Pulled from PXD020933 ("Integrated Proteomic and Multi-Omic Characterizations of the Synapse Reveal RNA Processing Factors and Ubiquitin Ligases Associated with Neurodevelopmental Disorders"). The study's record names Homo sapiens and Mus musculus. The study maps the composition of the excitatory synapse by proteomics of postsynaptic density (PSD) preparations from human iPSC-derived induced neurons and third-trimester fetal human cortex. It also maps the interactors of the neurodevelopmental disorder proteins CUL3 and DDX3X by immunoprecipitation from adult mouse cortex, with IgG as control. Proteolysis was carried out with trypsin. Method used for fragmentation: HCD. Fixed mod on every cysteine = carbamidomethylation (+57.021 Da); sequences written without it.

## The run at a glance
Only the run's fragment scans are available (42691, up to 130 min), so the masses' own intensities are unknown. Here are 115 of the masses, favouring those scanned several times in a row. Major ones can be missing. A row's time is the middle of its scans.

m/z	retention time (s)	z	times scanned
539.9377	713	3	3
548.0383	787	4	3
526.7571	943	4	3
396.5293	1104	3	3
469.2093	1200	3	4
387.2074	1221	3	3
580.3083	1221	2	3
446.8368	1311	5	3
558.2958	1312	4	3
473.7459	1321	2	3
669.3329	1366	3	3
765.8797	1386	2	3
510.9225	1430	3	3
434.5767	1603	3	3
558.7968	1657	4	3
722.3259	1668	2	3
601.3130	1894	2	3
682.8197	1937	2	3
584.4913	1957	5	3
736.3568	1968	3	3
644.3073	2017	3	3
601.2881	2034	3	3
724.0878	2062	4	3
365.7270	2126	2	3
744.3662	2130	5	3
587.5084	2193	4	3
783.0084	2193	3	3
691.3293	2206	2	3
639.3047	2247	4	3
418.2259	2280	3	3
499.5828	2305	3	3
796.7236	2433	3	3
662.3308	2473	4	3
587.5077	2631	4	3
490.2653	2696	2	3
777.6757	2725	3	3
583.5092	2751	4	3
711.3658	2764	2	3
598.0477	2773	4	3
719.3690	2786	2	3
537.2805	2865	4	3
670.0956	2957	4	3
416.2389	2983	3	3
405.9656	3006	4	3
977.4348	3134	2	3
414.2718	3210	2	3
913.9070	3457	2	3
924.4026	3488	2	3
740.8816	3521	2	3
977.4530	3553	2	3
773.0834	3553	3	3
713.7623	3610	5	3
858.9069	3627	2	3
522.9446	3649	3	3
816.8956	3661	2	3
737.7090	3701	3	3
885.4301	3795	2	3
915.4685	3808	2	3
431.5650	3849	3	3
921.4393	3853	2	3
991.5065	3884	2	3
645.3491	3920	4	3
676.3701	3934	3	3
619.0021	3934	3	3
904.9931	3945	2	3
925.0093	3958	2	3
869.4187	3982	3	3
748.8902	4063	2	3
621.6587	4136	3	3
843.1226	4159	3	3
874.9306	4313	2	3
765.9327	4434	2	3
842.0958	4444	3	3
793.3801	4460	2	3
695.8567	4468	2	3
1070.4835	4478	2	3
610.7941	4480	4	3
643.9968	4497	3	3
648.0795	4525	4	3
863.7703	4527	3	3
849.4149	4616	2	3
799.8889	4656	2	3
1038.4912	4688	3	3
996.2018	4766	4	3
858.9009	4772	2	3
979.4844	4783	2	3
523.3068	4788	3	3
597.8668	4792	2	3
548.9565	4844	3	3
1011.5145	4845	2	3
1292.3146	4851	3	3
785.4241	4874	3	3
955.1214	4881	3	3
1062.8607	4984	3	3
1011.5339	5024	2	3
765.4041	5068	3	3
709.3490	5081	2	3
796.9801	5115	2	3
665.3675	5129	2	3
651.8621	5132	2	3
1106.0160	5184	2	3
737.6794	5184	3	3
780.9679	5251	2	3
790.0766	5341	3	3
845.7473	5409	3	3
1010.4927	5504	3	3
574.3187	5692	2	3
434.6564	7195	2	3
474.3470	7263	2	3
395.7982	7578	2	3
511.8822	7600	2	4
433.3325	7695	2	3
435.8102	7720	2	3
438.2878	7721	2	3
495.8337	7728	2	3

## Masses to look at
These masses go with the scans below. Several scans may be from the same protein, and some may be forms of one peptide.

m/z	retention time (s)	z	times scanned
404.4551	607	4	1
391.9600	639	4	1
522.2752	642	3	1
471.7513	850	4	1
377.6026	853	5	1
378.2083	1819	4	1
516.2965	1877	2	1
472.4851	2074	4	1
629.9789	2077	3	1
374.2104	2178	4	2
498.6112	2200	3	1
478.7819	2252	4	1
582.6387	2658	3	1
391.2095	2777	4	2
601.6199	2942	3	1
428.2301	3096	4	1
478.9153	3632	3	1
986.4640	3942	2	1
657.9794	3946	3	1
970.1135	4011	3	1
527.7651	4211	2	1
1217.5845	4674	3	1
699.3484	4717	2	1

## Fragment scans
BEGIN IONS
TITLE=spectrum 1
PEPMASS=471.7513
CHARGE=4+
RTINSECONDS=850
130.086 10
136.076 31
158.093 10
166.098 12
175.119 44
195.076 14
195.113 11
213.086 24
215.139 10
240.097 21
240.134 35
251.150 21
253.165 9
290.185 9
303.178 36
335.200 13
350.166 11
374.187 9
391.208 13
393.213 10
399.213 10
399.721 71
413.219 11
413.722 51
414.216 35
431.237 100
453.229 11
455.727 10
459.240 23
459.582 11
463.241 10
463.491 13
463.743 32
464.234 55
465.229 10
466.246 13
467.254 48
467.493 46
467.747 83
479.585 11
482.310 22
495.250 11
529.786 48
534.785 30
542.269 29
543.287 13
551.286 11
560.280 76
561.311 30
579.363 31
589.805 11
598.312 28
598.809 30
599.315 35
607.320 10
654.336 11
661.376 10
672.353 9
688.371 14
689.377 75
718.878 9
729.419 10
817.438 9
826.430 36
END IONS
Leading candidate: LRYQQHLEQKEQQR [firm]
From: WD repeat-containing protein 47 (WDR47, O94967)
Peak labels:
y1	175.119
y2	303.178
y3	431.237
y4	560.280
y5	688.371
y8++	529.786
y9++	598.312
y9+++	399.213
b4	561.311
b5	689.377
b6	826.430
b6++	413.722
b8++	534.785
b9++	598.809
y1-NH3	158.093
y3-NH3	414.216
y4-H2O	542.269
y6-H2O++	399.721
y7-H2O++	464.234
b2-NH3	253.165
b5-NH3	672.353
b9-H2O++	589.805
b10-NH3++	654.336
b11-NH3++	718.878
a5	661.376
precursor-H2O++++	467.254
precursor-NH3++++	467.493
internal HL	251.150
Y immonium	136.076
precursor-NH3++++ isotope	467.747
b9++ isotope	599.315

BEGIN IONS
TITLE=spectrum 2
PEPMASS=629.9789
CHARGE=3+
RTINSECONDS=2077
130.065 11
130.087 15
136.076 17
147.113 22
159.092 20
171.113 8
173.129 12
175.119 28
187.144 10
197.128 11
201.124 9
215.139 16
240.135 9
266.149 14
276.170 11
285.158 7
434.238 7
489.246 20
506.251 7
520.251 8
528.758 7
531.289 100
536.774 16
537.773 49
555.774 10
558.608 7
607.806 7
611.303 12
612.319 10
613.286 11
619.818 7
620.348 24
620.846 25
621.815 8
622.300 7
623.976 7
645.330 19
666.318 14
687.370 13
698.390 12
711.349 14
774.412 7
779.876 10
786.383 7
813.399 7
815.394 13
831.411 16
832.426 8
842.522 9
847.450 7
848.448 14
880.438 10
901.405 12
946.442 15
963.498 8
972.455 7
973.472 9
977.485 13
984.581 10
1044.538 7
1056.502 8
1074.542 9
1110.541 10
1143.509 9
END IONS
Leading candidate: LTNHAEFKDWNPSTAR as its M+1 isotope [firm]
From: WD repeat-containing protein 47 (WDR47, O94967)
Peak labels:
y1	175.119
y4	434.238
y5	531.289
y5++	266.149
y6	645.330
y7	831.411
y8	946.442
y9	1074.542
y9++	537.773
y10++	611.303
y12++	711.349
y13++	779.876
b2	215.139
b6	666.318
b7	813.399
b9	1056.502
b9++	528.758
b2-H2O	197.128
b5-NH3	520.251
b10-NH3++	613.286
a2	187.144
precursor-NH3+++	623.976
internal FK	276.170
W immonium	159.092

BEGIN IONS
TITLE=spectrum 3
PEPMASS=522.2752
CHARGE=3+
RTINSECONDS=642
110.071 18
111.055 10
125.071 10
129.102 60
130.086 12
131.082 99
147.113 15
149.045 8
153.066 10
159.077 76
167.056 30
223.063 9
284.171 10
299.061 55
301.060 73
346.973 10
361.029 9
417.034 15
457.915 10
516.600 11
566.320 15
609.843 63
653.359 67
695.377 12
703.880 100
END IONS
Leading candidate: SATSSASRPHVLSHK [good]
From: FERM, ARHGEF and pleckstrin domain-containing protein 1 (FARP1, Q9Y4F1)
Peak labels:
y1	147.113
y2	284.171
y10++	566.320
y11++	609.843
y12++	653.359
y13++	703.880
b2	159.077
y1-H2O	129.102
y1-NH3	130.086
y13-NH3++	695.377
a2	131.082
precursor-NH3+++	516.600
H immonium	110.071

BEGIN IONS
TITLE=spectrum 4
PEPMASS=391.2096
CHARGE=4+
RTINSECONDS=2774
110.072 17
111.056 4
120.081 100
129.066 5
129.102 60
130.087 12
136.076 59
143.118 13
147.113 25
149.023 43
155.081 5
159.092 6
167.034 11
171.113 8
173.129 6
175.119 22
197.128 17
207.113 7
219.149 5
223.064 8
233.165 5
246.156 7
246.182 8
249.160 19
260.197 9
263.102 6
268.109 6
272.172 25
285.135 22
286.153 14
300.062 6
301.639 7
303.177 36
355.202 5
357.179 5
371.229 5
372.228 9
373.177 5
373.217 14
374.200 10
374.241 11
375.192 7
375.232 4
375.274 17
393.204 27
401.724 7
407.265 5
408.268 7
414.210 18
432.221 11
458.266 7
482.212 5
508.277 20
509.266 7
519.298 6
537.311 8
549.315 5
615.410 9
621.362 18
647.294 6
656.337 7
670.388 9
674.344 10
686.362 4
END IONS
Leading candidate: FHTNFLKEIEQR [firm]
From: FERM, ARHGEF and pleckstrin domain-containing protein 1 (FARP1, Q9Y4F1)
Peak labels:
y1	175.119
y2	303.177
y3	432.221
y5	674.344
y6++	401.724
y7++	458.266
b2	285.135
b5	647.294
b8++	509.266
y2-NH3	286.153
y3-H2O	414.210
y5-H2O	656.337
b4-H2O	482.212
internal LKE	371.229
H immonium	110.072
F immonium	120.081

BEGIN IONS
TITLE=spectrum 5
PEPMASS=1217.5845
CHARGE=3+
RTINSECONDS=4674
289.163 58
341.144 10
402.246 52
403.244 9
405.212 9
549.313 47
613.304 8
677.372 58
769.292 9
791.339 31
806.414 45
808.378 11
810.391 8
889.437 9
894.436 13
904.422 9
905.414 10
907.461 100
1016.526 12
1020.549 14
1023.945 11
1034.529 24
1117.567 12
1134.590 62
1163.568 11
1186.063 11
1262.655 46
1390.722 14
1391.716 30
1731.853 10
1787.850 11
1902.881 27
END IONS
Leading candidate: QIYQQM[Oxidation]LLEGGVNQEDGPDQQQNLTEQFLNR as its M+1 isotope [good]; else QIYQQM[Oxidation]LLEGGVN[Deamidated]QEDGPDQQQNLTEQFLNR [speculative]
From: WD repeat-containing protein 47 (WDR47, O94967)
Peak labels (best match):
y2	289.163
y3	402.246
y4	549.313
y5	677.372
y6	806.414
y7	907.461
y8	1020.549
y9	1134.590
y10	1262.655
y11	1390.722
y15	1787.850
y15++	894.436
y16	1902.881
b3	405.212
b6	808.378
b8	1034.529
b9	1163.568
y7-H2O	889.437
y9-NH3	1117.567
b6-NH3	791.339
b7-NH3	904.422
b8-H2O	1016.526
internal PDQ	341.144
y11 isotope	1391.716

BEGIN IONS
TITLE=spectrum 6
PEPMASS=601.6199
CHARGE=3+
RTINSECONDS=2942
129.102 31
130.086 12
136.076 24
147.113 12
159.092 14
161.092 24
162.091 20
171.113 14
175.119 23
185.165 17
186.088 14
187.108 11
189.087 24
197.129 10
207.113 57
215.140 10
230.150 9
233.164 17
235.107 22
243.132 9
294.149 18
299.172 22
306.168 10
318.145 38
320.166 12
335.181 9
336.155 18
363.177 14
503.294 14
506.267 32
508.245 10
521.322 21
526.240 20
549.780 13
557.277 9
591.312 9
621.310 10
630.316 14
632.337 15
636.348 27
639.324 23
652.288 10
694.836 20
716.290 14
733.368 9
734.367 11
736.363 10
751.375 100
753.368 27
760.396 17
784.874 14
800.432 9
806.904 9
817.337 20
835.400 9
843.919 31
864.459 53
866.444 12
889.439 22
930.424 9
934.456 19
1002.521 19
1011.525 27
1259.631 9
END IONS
Leading candidate: FSPGAHYLLTGSYDM[Oxidation]K [good]
From: WD repeat-containing protein 47 (WDR47, O94967)
Peak labels:
y1	147.113
y2	294.149
y6	716.290
y7	817.337
y8	930.424
y14++	784.874
b2	235.107
y1-H2O	129.102
y1-NH3	130.086
y2-CH4SO	230.150
a2	207.113
Y immonium	136.076
Another precursor seems to contribute: IGQLEEQLEQEAKER, 3+, precursor 600.64. Ions: b2 171.113, y1 175.119, b3 299.172, y4 503.294, y5 632.337, y6 760.396, y7 889.439, y8 1002.521

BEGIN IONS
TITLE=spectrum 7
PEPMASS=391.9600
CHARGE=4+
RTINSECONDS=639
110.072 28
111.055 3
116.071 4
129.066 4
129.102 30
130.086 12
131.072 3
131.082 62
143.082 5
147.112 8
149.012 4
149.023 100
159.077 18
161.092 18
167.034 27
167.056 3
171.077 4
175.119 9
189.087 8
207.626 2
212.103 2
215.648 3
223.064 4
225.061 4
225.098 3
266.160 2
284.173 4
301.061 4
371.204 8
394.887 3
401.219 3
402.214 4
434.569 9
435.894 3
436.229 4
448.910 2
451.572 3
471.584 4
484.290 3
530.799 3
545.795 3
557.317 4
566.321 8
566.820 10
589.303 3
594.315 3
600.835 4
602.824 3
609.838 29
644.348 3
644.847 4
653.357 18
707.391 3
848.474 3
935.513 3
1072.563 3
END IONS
The same neutral mass as scan 3, in a different charge state and at about the same time. Shared peaks include scan 3's b2, y1, y2, y10++, y11++ and y12++.
Leading candidate: SATSSASRPHVLSHK [firm]
From: FERM, ARHGEF and pleckstrin domain-containing protein 1 (FARP1, Q9Y4F1)
Peak labels:
y1	147.112
y2	284.173
y3	371.204
y4	484.290
y9++	530.799
y10++	566.321
y11++	609.838
y12++	653.357
b2	159.077
y1-H2O	129.102
y1-NH3	130.086
y2-H2O	266.160
y10-H2O++	557.317
y11-H2O++	600.835
y12-H2O++	644.348
y12-NH3++	644.847
b12-NH3++	589.303
a2	131.082
internal TS-CO	161.092
internal TS-H2O	171.077
internal TS	189.087
internal SH	225.098
H immonium	110.072
y10++ isotope	566.820

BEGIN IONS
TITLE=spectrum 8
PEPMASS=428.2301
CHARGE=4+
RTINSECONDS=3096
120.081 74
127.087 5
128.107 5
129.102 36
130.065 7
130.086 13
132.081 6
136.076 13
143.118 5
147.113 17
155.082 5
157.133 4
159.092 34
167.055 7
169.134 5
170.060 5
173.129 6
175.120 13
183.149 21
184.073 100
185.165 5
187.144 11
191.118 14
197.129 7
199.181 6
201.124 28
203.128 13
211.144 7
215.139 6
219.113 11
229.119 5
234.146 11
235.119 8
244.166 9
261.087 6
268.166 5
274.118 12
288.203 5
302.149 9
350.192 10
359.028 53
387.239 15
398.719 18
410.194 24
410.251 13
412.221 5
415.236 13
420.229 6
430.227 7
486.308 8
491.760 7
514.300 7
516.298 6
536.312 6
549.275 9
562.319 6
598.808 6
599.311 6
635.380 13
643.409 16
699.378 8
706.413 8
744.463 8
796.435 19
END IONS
Leading candidate: FGPLVVDWPHKAESK [firm]
From: Cytoplasmic polyadenylation element-binding protein 2 (CPEB2, Q7Z5Q1) (or a close relative)
Peak labels:
y1	147.113
y2	234.146
y5	562.319
y6	699.378
y6++	350.192
y7	796.435
y7++	398.719
y8++	491.760
y9++	549.275
y10++	598.808
b3	302.149
b4	415.236
b5	514.300
y1-H2O	129.102
y1-NH3	130.086
a4	387.239
a5	486.308
internal GPL	268.166
F immonium	120.081
W immonium	159.092
y10++ isotope	599.311

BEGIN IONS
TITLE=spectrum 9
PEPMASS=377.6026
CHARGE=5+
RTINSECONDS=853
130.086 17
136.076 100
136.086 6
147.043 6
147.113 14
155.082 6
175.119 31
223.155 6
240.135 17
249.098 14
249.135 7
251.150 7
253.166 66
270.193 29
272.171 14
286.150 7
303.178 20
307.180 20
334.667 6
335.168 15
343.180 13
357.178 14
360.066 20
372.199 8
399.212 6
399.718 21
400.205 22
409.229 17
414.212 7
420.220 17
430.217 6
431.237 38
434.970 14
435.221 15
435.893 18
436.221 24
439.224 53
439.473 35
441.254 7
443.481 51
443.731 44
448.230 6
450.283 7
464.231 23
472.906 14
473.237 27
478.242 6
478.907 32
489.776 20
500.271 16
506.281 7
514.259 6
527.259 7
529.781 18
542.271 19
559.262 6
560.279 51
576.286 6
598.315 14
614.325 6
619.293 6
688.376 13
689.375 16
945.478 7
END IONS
The same neutral mass as scan 1, in a different charge state and at about the same time. The peaks in common include that scan's y1, y2, y3, y4, y5, y8++, y9++ and y9+++.
Leading candidate: LRYQQHLEQKEQQR [firm]
From: WD repeat-containing protein 47 (WDR47, O94967)
Peak labels:
y1	175.119
y2	303.178
y3	431.237
y4	560.279
y5	688.376
y7	945.478
y7++	473.237
y8++	529.781
y9++	598.315
y9+++	399.212
b2	270.193
b5	689.375
y2-NH3	286.150
y3-NH3	414.212
y4-H2O	542.271
y6-H2O++	399.718
y6-NH3++	400.205
b2-NH3	253.166
internal HL-CO	223.155
internal HL	251.150
internal RYQ	448.230
Y immonium	136.076

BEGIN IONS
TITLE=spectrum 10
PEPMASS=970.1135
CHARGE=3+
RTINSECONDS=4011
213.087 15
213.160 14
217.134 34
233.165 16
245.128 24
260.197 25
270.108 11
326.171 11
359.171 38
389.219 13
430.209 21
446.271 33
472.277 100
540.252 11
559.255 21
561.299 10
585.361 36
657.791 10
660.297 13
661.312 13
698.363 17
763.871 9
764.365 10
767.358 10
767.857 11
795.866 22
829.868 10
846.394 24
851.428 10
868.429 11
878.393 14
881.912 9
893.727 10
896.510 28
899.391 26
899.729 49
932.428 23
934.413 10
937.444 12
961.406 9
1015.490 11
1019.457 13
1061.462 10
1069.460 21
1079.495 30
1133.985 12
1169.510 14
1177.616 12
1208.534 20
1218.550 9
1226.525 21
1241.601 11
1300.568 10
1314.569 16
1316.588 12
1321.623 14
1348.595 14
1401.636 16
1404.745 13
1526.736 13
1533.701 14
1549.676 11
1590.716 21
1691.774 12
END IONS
Leading candidate: VLPFNAETCNATGPDLEFSM[Oxidation]HDGTIR [firm]
From: WD repeat-containing protein 47 (WDR47, O94967)
Peak labels:
y4	446.271
y5	561.299
y6	698.363
y8	932.428
y9	1079.495
y9++	540.252
y10	1208.534
y11	1321.623
y11++	661.312
y13	1533.701
y13++	767.358
y14	1590.716
y14++	795.866
y15	1691.774
y15++	846.394
y16++	881.912
y19++	1069.460
y20++	1133.985
y21++	1169.510
y22++	1226.525
y24++	1348.595
y24+++	899.391
b2	213.160
y8-CH4SO	868.429
y14-CH4SO++	763.871
y24-CH4SO++	1316.588
internal GPD	270.108
internal PDL	326.171
internal PFN	359.171
internal PFNA	430.209
internal PFNAE	559.255
internal PFNAET	660.297
y14-CH4SO++ isotope	764.365
y13++ isotope	767.857
y24+++ isotope	899.729

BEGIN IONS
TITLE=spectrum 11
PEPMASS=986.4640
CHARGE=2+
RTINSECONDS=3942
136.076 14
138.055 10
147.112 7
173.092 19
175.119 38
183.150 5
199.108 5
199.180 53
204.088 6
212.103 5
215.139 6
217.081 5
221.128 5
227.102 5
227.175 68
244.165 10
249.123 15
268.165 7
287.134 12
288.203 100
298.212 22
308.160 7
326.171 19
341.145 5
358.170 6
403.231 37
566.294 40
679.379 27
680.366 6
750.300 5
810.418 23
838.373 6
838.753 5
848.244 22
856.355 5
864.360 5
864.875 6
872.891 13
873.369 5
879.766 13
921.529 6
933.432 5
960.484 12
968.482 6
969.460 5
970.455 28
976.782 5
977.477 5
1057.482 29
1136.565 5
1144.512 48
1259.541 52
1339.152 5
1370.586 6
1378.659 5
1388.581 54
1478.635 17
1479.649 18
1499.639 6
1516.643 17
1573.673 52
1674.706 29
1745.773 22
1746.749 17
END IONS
Leading candidate: LLATGQEDSSCMLYDIR [firm]
From: WD repeat-containing protein 47 (WDR47, O94967)
Peak labels:
y1	175.119
y2	288.203
y3	403.231
y4	566.294
y5	679.379
y6	810.418
y7	970.455
y8	1057.482
y9	1144.512
y10	1259.541
y11	1388.581
y12	1516.643
y13	1573.673
y14	1674.706
y15++	873.369
b2	227.175
b3	298.212
a2	199.180
internal AT	173.092
internal TGQ	287.134
internal ATGQ	358.170
Y immonium	136.076

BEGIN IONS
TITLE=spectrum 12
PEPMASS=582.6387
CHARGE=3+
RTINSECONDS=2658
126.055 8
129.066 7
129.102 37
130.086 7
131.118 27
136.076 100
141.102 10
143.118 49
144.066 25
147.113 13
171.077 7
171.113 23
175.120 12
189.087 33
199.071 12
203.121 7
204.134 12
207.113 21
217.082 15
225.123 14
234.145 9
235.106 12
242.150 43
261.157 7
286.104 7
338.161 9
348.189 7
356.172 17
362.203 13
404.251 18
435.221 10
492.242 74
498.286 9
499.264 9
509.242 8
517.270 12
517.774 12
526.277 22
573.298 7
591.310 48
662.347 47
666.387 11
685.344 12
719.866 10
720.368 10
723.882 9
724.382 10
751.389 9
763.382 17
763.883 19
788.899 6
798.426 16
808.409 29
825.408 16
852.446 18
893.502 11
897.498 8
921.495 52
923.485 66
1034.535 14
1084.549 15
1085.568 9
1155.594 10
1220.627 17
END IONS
Leading candidate: AVAFHPAGGLYAVGSNSK [firm]
From: WD repeat-containing protein 47 (WDR47, O94967)
Peak labels:
y1	147.113
y2	234.145
y3	348.189
y4	435.221
y5	492.242
y6	591.310
y7	662.347
y8	825.408
y13	1220.627
b2	171.113
b3	242.150
b5	526.277
b8	751.389
b9	808.409
b10	921.495
b11	1084.549
b12	1155.594
y1-H2O	129.102
y1-NH3	130.086
y6-H2O	573.298
y11-H2O	1034.535
a2	143.118
a5	498.286
a10	893.502
internal AG	129.066
internal YA-CO	207.113
internal YA	235.106
internal AFH	356.172
Y immonium	136.076

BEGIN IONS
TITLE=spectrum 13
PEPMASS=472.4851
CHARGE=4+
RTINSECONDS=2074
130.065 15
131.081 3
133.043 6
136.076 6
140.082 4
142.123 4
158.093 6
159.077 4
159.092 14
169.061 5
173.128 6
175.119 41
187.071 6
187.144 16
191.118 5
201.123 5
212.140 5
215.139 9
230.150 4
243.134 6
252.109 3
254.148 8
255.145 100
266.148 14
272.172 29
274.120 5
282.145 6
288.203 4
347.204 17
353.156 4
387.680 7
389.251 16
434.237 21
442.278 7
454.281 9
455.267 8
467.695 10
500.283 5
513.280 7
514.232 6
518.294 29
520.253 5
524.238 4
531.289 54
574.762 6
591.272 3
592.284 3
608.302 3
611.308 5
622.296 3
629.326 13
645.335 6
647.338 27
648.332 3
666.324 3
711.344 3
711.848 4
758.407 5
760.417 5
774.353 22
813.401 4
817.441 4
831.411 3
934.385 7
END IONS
Leading candidate: LTNHAEFKDWNPSTAR [firm]
From: WD repeat-containing protein 47 (WDR47, O94967)
Peak labels:
y1	175.119
y3	347.204
y4	434.237
y5	531.289
y5++	266.148
y6	645.335
y7	831.411
y10++	611.308
y12++	711.344
y13+++	520.253
b2	215.139
b6	666.324
y1-NH3	158.093
y5-H2O	513.280
a2	187.144
internal TNH	353.156
W immonium	159.092
y12++ isotope	711.848

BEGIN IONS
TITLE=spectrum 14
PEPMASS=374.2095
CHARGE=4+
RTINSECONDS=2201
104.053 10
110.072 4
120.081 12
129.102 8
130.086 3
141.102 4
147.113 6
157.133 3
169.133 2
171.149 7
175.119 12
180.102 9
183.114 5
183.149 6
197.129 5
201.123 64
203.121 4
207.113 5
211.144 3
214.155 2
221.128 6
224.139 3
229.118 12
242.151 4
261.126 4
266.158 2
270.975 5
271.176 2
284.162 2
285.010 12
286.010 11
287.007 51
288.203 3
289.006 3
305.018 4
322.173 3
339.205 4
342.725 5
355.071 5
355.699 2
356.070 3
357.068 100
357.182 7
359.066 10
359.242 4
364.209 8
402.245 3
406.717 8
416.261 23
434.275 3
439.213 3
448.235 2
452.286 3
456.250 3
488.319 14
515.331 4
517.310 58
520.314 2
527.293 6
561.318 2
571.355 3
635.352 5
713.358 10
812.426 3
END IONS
Leading candidate: QLPIMVVGEHKDK [tentative]; else QLPLMVVGEHKDK [tentative]
From: WD repeat-containing protein 47 (WDR47, O94967)
Peak labels (best match):
y1	147.113
y4	527.293
y6	713.358
y6++	357.182
y7	812.426
y7++	406.717
y8++	456.250
b2	242.151
b3	339.205
b4	452.286
y1-H2O	129.102
y1-NH3	130.086
b2-H2O	224.139
b3-NH3	322.173
b4-H2O	434.275
a2	214.155
M immonium	104.053
H immonium	110.072

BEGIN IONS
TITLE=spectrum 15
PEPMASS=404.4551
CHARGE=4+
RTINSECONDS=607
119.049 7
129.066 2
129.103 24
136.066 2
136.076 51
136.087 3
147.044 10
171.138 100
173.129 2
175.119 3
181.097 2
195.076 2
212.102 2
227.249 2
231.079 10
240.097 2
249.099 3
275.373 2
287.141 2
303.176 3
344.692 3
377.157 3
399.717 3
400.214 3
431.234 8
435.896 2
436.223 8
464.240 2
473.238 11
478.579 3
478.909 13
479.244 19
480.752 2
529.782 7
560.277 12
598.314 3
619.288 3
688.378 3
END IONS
Compared with scan 1, this peptide measures about 269.18 Da lighter. Shared peaks include that scan's y1, y2, y3, y4, y5, y8++ and y9++.
Leading candidate: YQQHLEQKEQQR [firm]
From: WD repeat-containing protein 47 (WDR47, O94967)
Peak labels:
y1	175.119
y2	303.176
y3	431.234
y4	560.277
y5	688.378
y5++	344.692
y7++	473.238
y8++	529.782
y9++	598.314
y6-H2O++	399.717
y6-NH3++	400.214
y7-H2O++	464.240
Y immonium	136.076

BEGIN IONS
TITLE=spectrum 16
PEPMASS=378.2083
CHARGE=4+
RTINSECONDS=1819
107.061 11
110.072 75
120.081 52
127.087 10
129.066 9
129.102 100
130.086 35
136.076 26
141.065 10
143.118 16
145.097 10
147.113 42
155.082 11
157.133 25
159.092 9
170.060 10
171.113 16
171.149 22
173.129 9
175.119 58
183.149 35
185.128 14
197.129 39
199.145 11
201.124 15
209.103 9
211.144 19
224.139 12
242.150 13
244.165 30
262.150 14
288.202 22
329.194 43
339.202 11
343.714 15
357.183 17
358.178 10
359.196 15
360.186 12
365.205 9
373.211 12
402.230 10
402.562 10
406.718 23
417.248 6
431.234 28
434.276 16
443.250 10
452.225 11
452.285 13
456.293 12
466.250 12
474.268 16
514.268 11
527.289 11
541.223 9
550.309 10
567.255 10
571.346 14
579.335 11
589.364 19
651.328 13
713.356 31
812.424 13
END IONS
Leading candidate: QLPIM[Oxidation]VVGEHKDK [tentative]; else QLPLM[Oxidation]VVGEHKDK [tentative]
From: WD repeat-containing protein 47 (WDR47, O94967)
Peak labels (best match):
y1	147.113
y4	527.289
y6	713.356
y6++	357.183
y7	812.424
y7++	406.718
b2	242.150
b3	339.202
b4	452.285
y1-H2O	129.102
y1-NH3	130.086
y3-NH3	373.211
b2-H2O	224.139
b4-H2O	434.276
internal PIM[Oxidation]	358.178
internal GEHK	452.225
H immonium	110.072

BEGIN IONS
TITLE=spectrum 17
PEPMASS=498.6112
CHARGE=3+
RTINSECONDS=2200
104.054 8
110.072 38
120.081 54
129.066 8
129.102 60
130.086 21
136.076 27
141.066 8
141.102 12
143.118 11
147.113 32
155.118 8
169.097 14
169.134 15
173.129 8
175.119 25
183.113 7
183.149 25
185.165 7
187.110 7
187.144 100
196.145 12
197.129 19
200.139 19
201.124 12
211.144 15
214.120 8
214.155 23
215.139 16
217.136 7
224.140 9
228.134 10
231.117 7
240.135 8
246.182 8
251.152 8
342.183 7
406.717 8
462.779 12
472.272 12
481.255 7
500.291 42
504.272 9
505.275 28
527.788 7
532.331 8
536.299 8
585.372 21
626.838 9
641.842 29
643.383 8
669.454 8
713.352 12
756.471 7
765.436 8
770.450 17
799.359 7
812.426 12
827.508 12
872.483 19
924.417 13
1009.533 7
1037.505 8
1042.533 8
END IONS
Leading candidate: QLPIMVVGEHKDK [tentative]; else QLPLMVVGEHKDK [tentative]
From: WD repeat-containing protein 47 (WDR47, O94967)
Peak labels (best match):
y1	147.113
y6	713.352
y7	812.426
y7++	406.717
y9	1042.533
y11++	626.838
y1-H2O	129.102
y1-NH3	130.086
y3-NH3++	187.110
b2-H2O	224.140
a2	214.155
M immonium	104.054
H immonium	110.072

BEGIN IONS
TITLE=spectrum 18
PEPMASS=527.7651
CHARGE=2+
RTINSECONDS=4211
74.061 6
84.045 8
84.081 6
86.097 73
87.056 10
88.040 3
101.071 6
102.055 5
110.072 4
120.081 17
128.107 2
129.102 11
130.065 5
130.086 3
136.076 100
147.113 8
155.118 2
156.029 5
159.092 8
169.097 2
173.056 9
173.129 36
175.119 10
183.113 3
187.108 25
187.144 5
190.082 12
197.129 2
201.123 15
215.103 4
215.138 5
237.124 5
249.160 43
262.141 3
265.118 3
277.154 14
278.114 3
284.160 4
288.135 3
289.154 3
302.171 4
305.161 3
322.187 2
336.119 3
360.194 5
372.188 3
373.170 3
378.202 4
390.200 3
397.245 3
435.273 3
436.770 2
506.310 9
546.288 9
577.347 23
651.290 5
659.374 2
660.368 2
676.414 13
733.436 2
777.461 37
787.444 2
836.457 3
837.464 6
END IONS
Leading candidate: TVTLWTYNG [good]
From: WD repeat-containing protein 47 (WDR47, O94967)
Peak labels:
y2	190.082
b2	201.123
b3	302.171
y2-NH3	173.056
y3-NH3	336.119
b2-H2O	183.113
b3-H2O	284.160
b4-H2O	397.245
a1	74.061
a2	173.129
internal TL-CO	187.144
internal TL-H2O	197.129
internal TL	215.138
internal TY-CO	237.124
internal TY	265.118
internal YN	278.114
internal WT	288.135
L/I immonium	86.097
N immonium	87.056
Y immonium	136.076
W immonium	159.092
Another precursor seems to contribute: YLTVAAIFR, 2+, precursor 527.31. Ions: y1 175.119, b2 277.154, y2 322.187, b3 378.202, y3 435.273, y4 506.310, y5 577.347, y6 676.414, y7 777.461

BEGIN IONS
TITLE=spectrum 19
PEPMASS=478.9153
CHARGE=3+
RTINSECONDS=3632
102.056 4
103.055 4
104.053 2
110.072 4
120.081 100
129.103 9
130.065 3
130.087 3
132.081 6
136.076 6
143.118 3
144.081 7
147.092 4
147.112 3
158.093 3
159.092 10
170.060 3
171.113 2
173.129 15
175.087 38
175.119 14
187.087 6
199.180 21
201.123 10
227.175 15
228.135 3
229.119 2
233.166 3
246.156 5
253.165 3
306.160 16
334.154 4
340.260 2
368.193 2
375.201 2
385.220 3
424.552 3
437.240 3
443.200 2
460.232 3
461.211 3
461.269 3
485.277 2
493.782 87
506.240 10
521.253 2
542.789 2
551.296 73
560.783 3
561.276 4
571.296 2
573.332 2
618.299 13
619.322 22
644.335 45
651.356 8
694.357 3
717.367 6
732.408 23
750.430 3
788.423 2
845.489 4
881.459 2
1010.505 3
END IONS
Leading candidate: FWDLRVPSCVR [firm]
From: WD repeat-containing protein 47 (WDR47, O94967)
Peak labels:
y1	175.119
y4	521.253
y5	618.299
y6	717.367
y7++	437.240
y8++	493.782
y9++	551.296
y10++	644.335
b2	334.154
y1-NH3	158.093
a2	306.160
internal DL-CO	201.123
internal DL	229.119
internal DLR	385.220
internal WDLR	571.296
F immonium	120.081
W immonium	159.092

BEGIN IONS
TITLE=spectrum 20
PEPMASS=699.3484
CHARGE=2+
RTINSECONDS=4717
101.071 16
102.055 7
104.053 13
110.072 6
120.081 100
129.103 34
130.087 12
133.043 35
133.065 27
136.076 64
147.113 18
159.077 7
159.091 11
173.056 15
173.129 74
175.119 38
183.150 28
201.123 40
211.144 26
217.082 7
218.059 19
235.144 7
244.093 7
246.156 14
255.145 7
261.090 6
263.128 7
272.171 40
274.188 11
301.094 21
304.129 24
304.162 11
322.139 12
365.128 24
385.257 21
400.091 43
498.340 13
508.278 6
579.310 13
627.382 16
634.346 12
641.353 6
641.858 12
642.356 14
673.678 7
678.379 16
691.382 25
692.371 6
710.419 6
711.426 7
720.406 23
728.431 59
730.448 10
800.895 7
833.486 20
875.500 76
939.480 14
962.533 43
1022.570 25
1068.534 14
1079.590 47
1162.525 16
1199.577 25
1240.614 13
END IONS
Leading candidate: ASCGFFTELLPR [firm]
From: Importin-13 (IPO13, O94829)
Peak labels:
y1	175.119
y2	272.171
y3	385.257
y4	498.340
y5	627.382
y6	728.431
y7	875.500
y8	1022.570
y9	1079.590
b2	159.077
y2-NH3	255.145
y6-H2O	710.419
b3-H2O	301.094
internal CGF	365.128
E immonium	102.055
F immonium	120.081
C(cam) immonium	133.043

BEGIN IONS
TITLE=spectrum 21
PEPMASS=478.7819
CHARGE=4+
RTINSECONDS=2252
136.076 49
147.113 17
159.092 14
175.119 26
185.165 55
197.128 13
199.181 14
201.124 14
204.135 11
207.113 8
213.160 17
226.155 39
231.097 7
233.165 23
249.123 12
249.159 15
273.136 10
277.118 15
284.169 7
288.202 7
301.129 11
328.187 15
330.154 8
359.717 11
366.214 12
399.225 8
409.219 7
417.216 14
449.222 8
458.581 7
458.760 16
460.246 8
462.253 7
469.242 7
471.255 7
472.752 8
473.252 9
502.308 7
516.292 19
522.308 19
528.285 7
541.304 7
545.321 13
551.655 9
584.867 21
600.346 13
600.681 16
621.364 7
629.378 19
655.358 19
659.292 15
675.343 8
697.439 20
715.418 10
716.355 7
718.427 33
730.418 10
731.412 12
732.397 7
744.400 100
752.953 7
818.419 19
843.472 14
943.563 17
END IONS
Leading candidate: LFEEPKPKPKPVLFSR [firm]
From: FERM, ARHGEF and pleckstrin domain-containing protein 1 (FARP1, Q9Y4F1)
Peak labels:
y1	175.119
y3	409.219
y4	522.308
y5	621.364
y6	718.427
y6++	359.717
y8	943.563
y10++	584.867
y12++	697.439
y15+++	600.346
b6	744.400
y13-H2O++	752.953
a2	233.165
y15+++ isotope	600.681

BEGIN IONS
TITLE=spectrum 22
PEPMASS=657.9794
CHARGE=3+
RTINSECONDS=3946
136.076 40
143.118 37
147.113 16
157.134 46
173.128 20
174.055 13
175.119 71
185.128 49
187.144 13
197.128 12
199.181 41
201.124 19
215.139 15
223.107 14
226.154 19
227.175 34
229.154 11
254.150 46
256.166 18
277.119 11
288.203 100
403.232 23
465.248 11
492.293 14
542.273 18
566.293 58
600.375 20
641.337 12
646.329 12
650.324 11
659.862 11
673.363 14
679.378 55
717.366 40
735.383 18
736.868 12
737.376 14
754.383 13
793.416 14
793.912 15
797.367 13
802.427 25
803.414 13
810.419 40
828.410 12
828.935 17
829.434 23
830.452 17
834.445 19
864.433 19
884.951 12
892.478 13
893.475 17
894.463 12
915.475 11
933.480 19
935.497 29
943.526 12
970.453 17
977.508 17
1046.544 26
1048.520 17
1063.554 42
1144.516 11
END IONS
Same neutral mass as scan 11, in a different charge state and at about the same time. Recurring here: scan 11's y1, y2, y3, y4, y5, y6, y7 and y9.
Leading candidate: LLATGQEDSSCMLYDIR [firm]
From: WD repeat-containing protein 47 (WDR47, O94967)
Peak labels:
y1	175.119
y2	288.203
y3	403.232
y4	566.293
y5	679.378
y6	810.419
y7	970.453
y9	1144.516
b2	227.175
b8	828.410
a2	199.181
Y immonium	136.076

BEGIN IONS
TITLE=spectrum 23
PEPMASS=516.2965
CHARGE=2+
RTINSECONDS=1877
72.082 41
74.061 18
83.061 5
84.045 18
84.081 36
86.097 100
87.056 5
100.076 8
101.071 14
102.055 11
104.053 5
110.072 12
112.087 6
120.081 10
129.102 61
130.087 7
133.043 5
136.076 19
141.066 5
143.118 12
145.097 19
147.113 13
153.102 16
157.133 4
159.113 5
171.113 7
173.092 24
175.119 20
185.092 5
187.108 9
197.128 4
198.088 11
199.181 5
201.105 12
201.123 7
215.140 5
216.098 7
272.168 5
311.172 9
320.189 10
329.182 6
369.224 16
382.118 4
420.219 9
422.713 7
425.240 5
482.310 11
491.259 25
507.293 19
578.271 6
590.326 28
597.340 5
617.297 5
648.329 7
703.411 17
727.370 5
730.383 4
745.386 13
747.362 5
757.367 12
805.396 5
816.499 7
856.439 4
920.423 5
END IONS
Leading candidate: QSIIVAASSR [firm]
From: FERM, ARHGEF and pleckstrin domain-containing protein 1 (FARP1, Q9Y4F1)
Peak labels:
y1	175.119
y4	420.219
y5	491.259
y6	590.326
y7	703.411
y8	816.499
b2	216.098
b3	329.182
b2-H2O	198.088
b3-H2O	311.172
b4-NH3	425.240
a1	101.071
precursor-H2O++	507.293
V immonium	72.082
Q-NH3 immonium	84.045
L/I immonium	86.097
R-NH3 immonium	112.087
Another precursor seems to contribute: TAVCDIPPR, 2+, precursor 514.76. Ions: b2 173.092, y3 369.224, y4 482.310, y5 597.340, y6 757.367, y7 856.439

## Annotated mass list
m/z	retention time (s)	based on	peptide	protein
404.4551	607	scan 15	YQQHLEQKEQQR	WDR47
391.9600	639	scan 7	SATSSASRPHVLSHK	FARP1
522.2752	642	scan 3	SATSSASRPHVLSHK	FARP1
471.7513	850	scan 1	LRYQQHLEQKEQQR	WDR47
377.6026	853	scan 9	LRYQQHLEQKEQQR	WDR47
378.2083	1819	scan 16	QLPIM[Oxidation]VVGEHKDK (I or L uncertain)	WDR47
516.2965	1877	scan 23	QSIIVAASSR	FARP1
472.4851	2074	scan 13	LTNHAEFKDWNPSTAR	WDR47
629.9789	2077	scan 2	LTNHAEFKDWNPSTAR as its M+1 isotope	WDR47
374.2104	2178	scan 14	QLPIMVVGEHKDK (I or L uncertain)	WDR47
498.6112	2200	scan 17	QLPIMVVGEHKDK (I or L uncertain)	WDR47
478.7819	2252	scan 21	LFEEPKPKPKPVLFSR	FARP1
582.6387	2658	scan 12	AVAFHPAGGLYAVGSNSK	WDR47
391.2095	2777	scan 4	FHTNFLKEIEQR	FARP1
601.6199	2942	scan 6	FSPGAHYLLTGSYDM[Oxidation]K	WDR47
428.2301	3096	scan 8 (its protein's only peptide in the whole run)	FGPLVVDWPHKAESK	CPEB2 (or a close relative) (rests on one peptide)
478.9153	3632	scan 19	FWDLRVPSCVR	WDR47
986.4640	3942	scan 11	LLATGQEDSSCMLYDIR	WDR47
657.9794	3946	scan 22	LLATGQEDSSCMLYDIR	WDR47
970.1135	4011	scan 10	VLPFNAETCNATGPDLEFSM[Oxidation]HDGTIR	WDR47
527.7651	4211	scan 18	TVTLWTYNG	WDR47
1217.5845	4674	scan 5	QIYQQM[Oxidation]LLEGGVNQEDGPDQQQNLTEQFLNR as its M+1 isotope	WDR47
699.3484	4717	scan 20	ASCGFFTELLPR	IPO13

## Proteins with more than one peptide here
- Scans 1, 2, 5, 6, 9, 10, 11, 12, 13, 14, 15, 16, 17, 18, 19 and 22: 11 peptides of WD repeat-containing protein 47 (WDR47, O94967). These scans cover residues 146-161, 434-478, 611-628, 687-712, 780-790, 814-830, 850-865, 878-890 and 911-919 of its 919 residues.
- Scans 3, 4, 7, 21 and 23: 4 peptides of FERM, ARHGEF and pleckstrin domain-containing protein 1 (FARP1, Q9Y4F1). These scans cover residues 318-333, 594-605, 832-841 and 1026-1040 of its 1045 residues.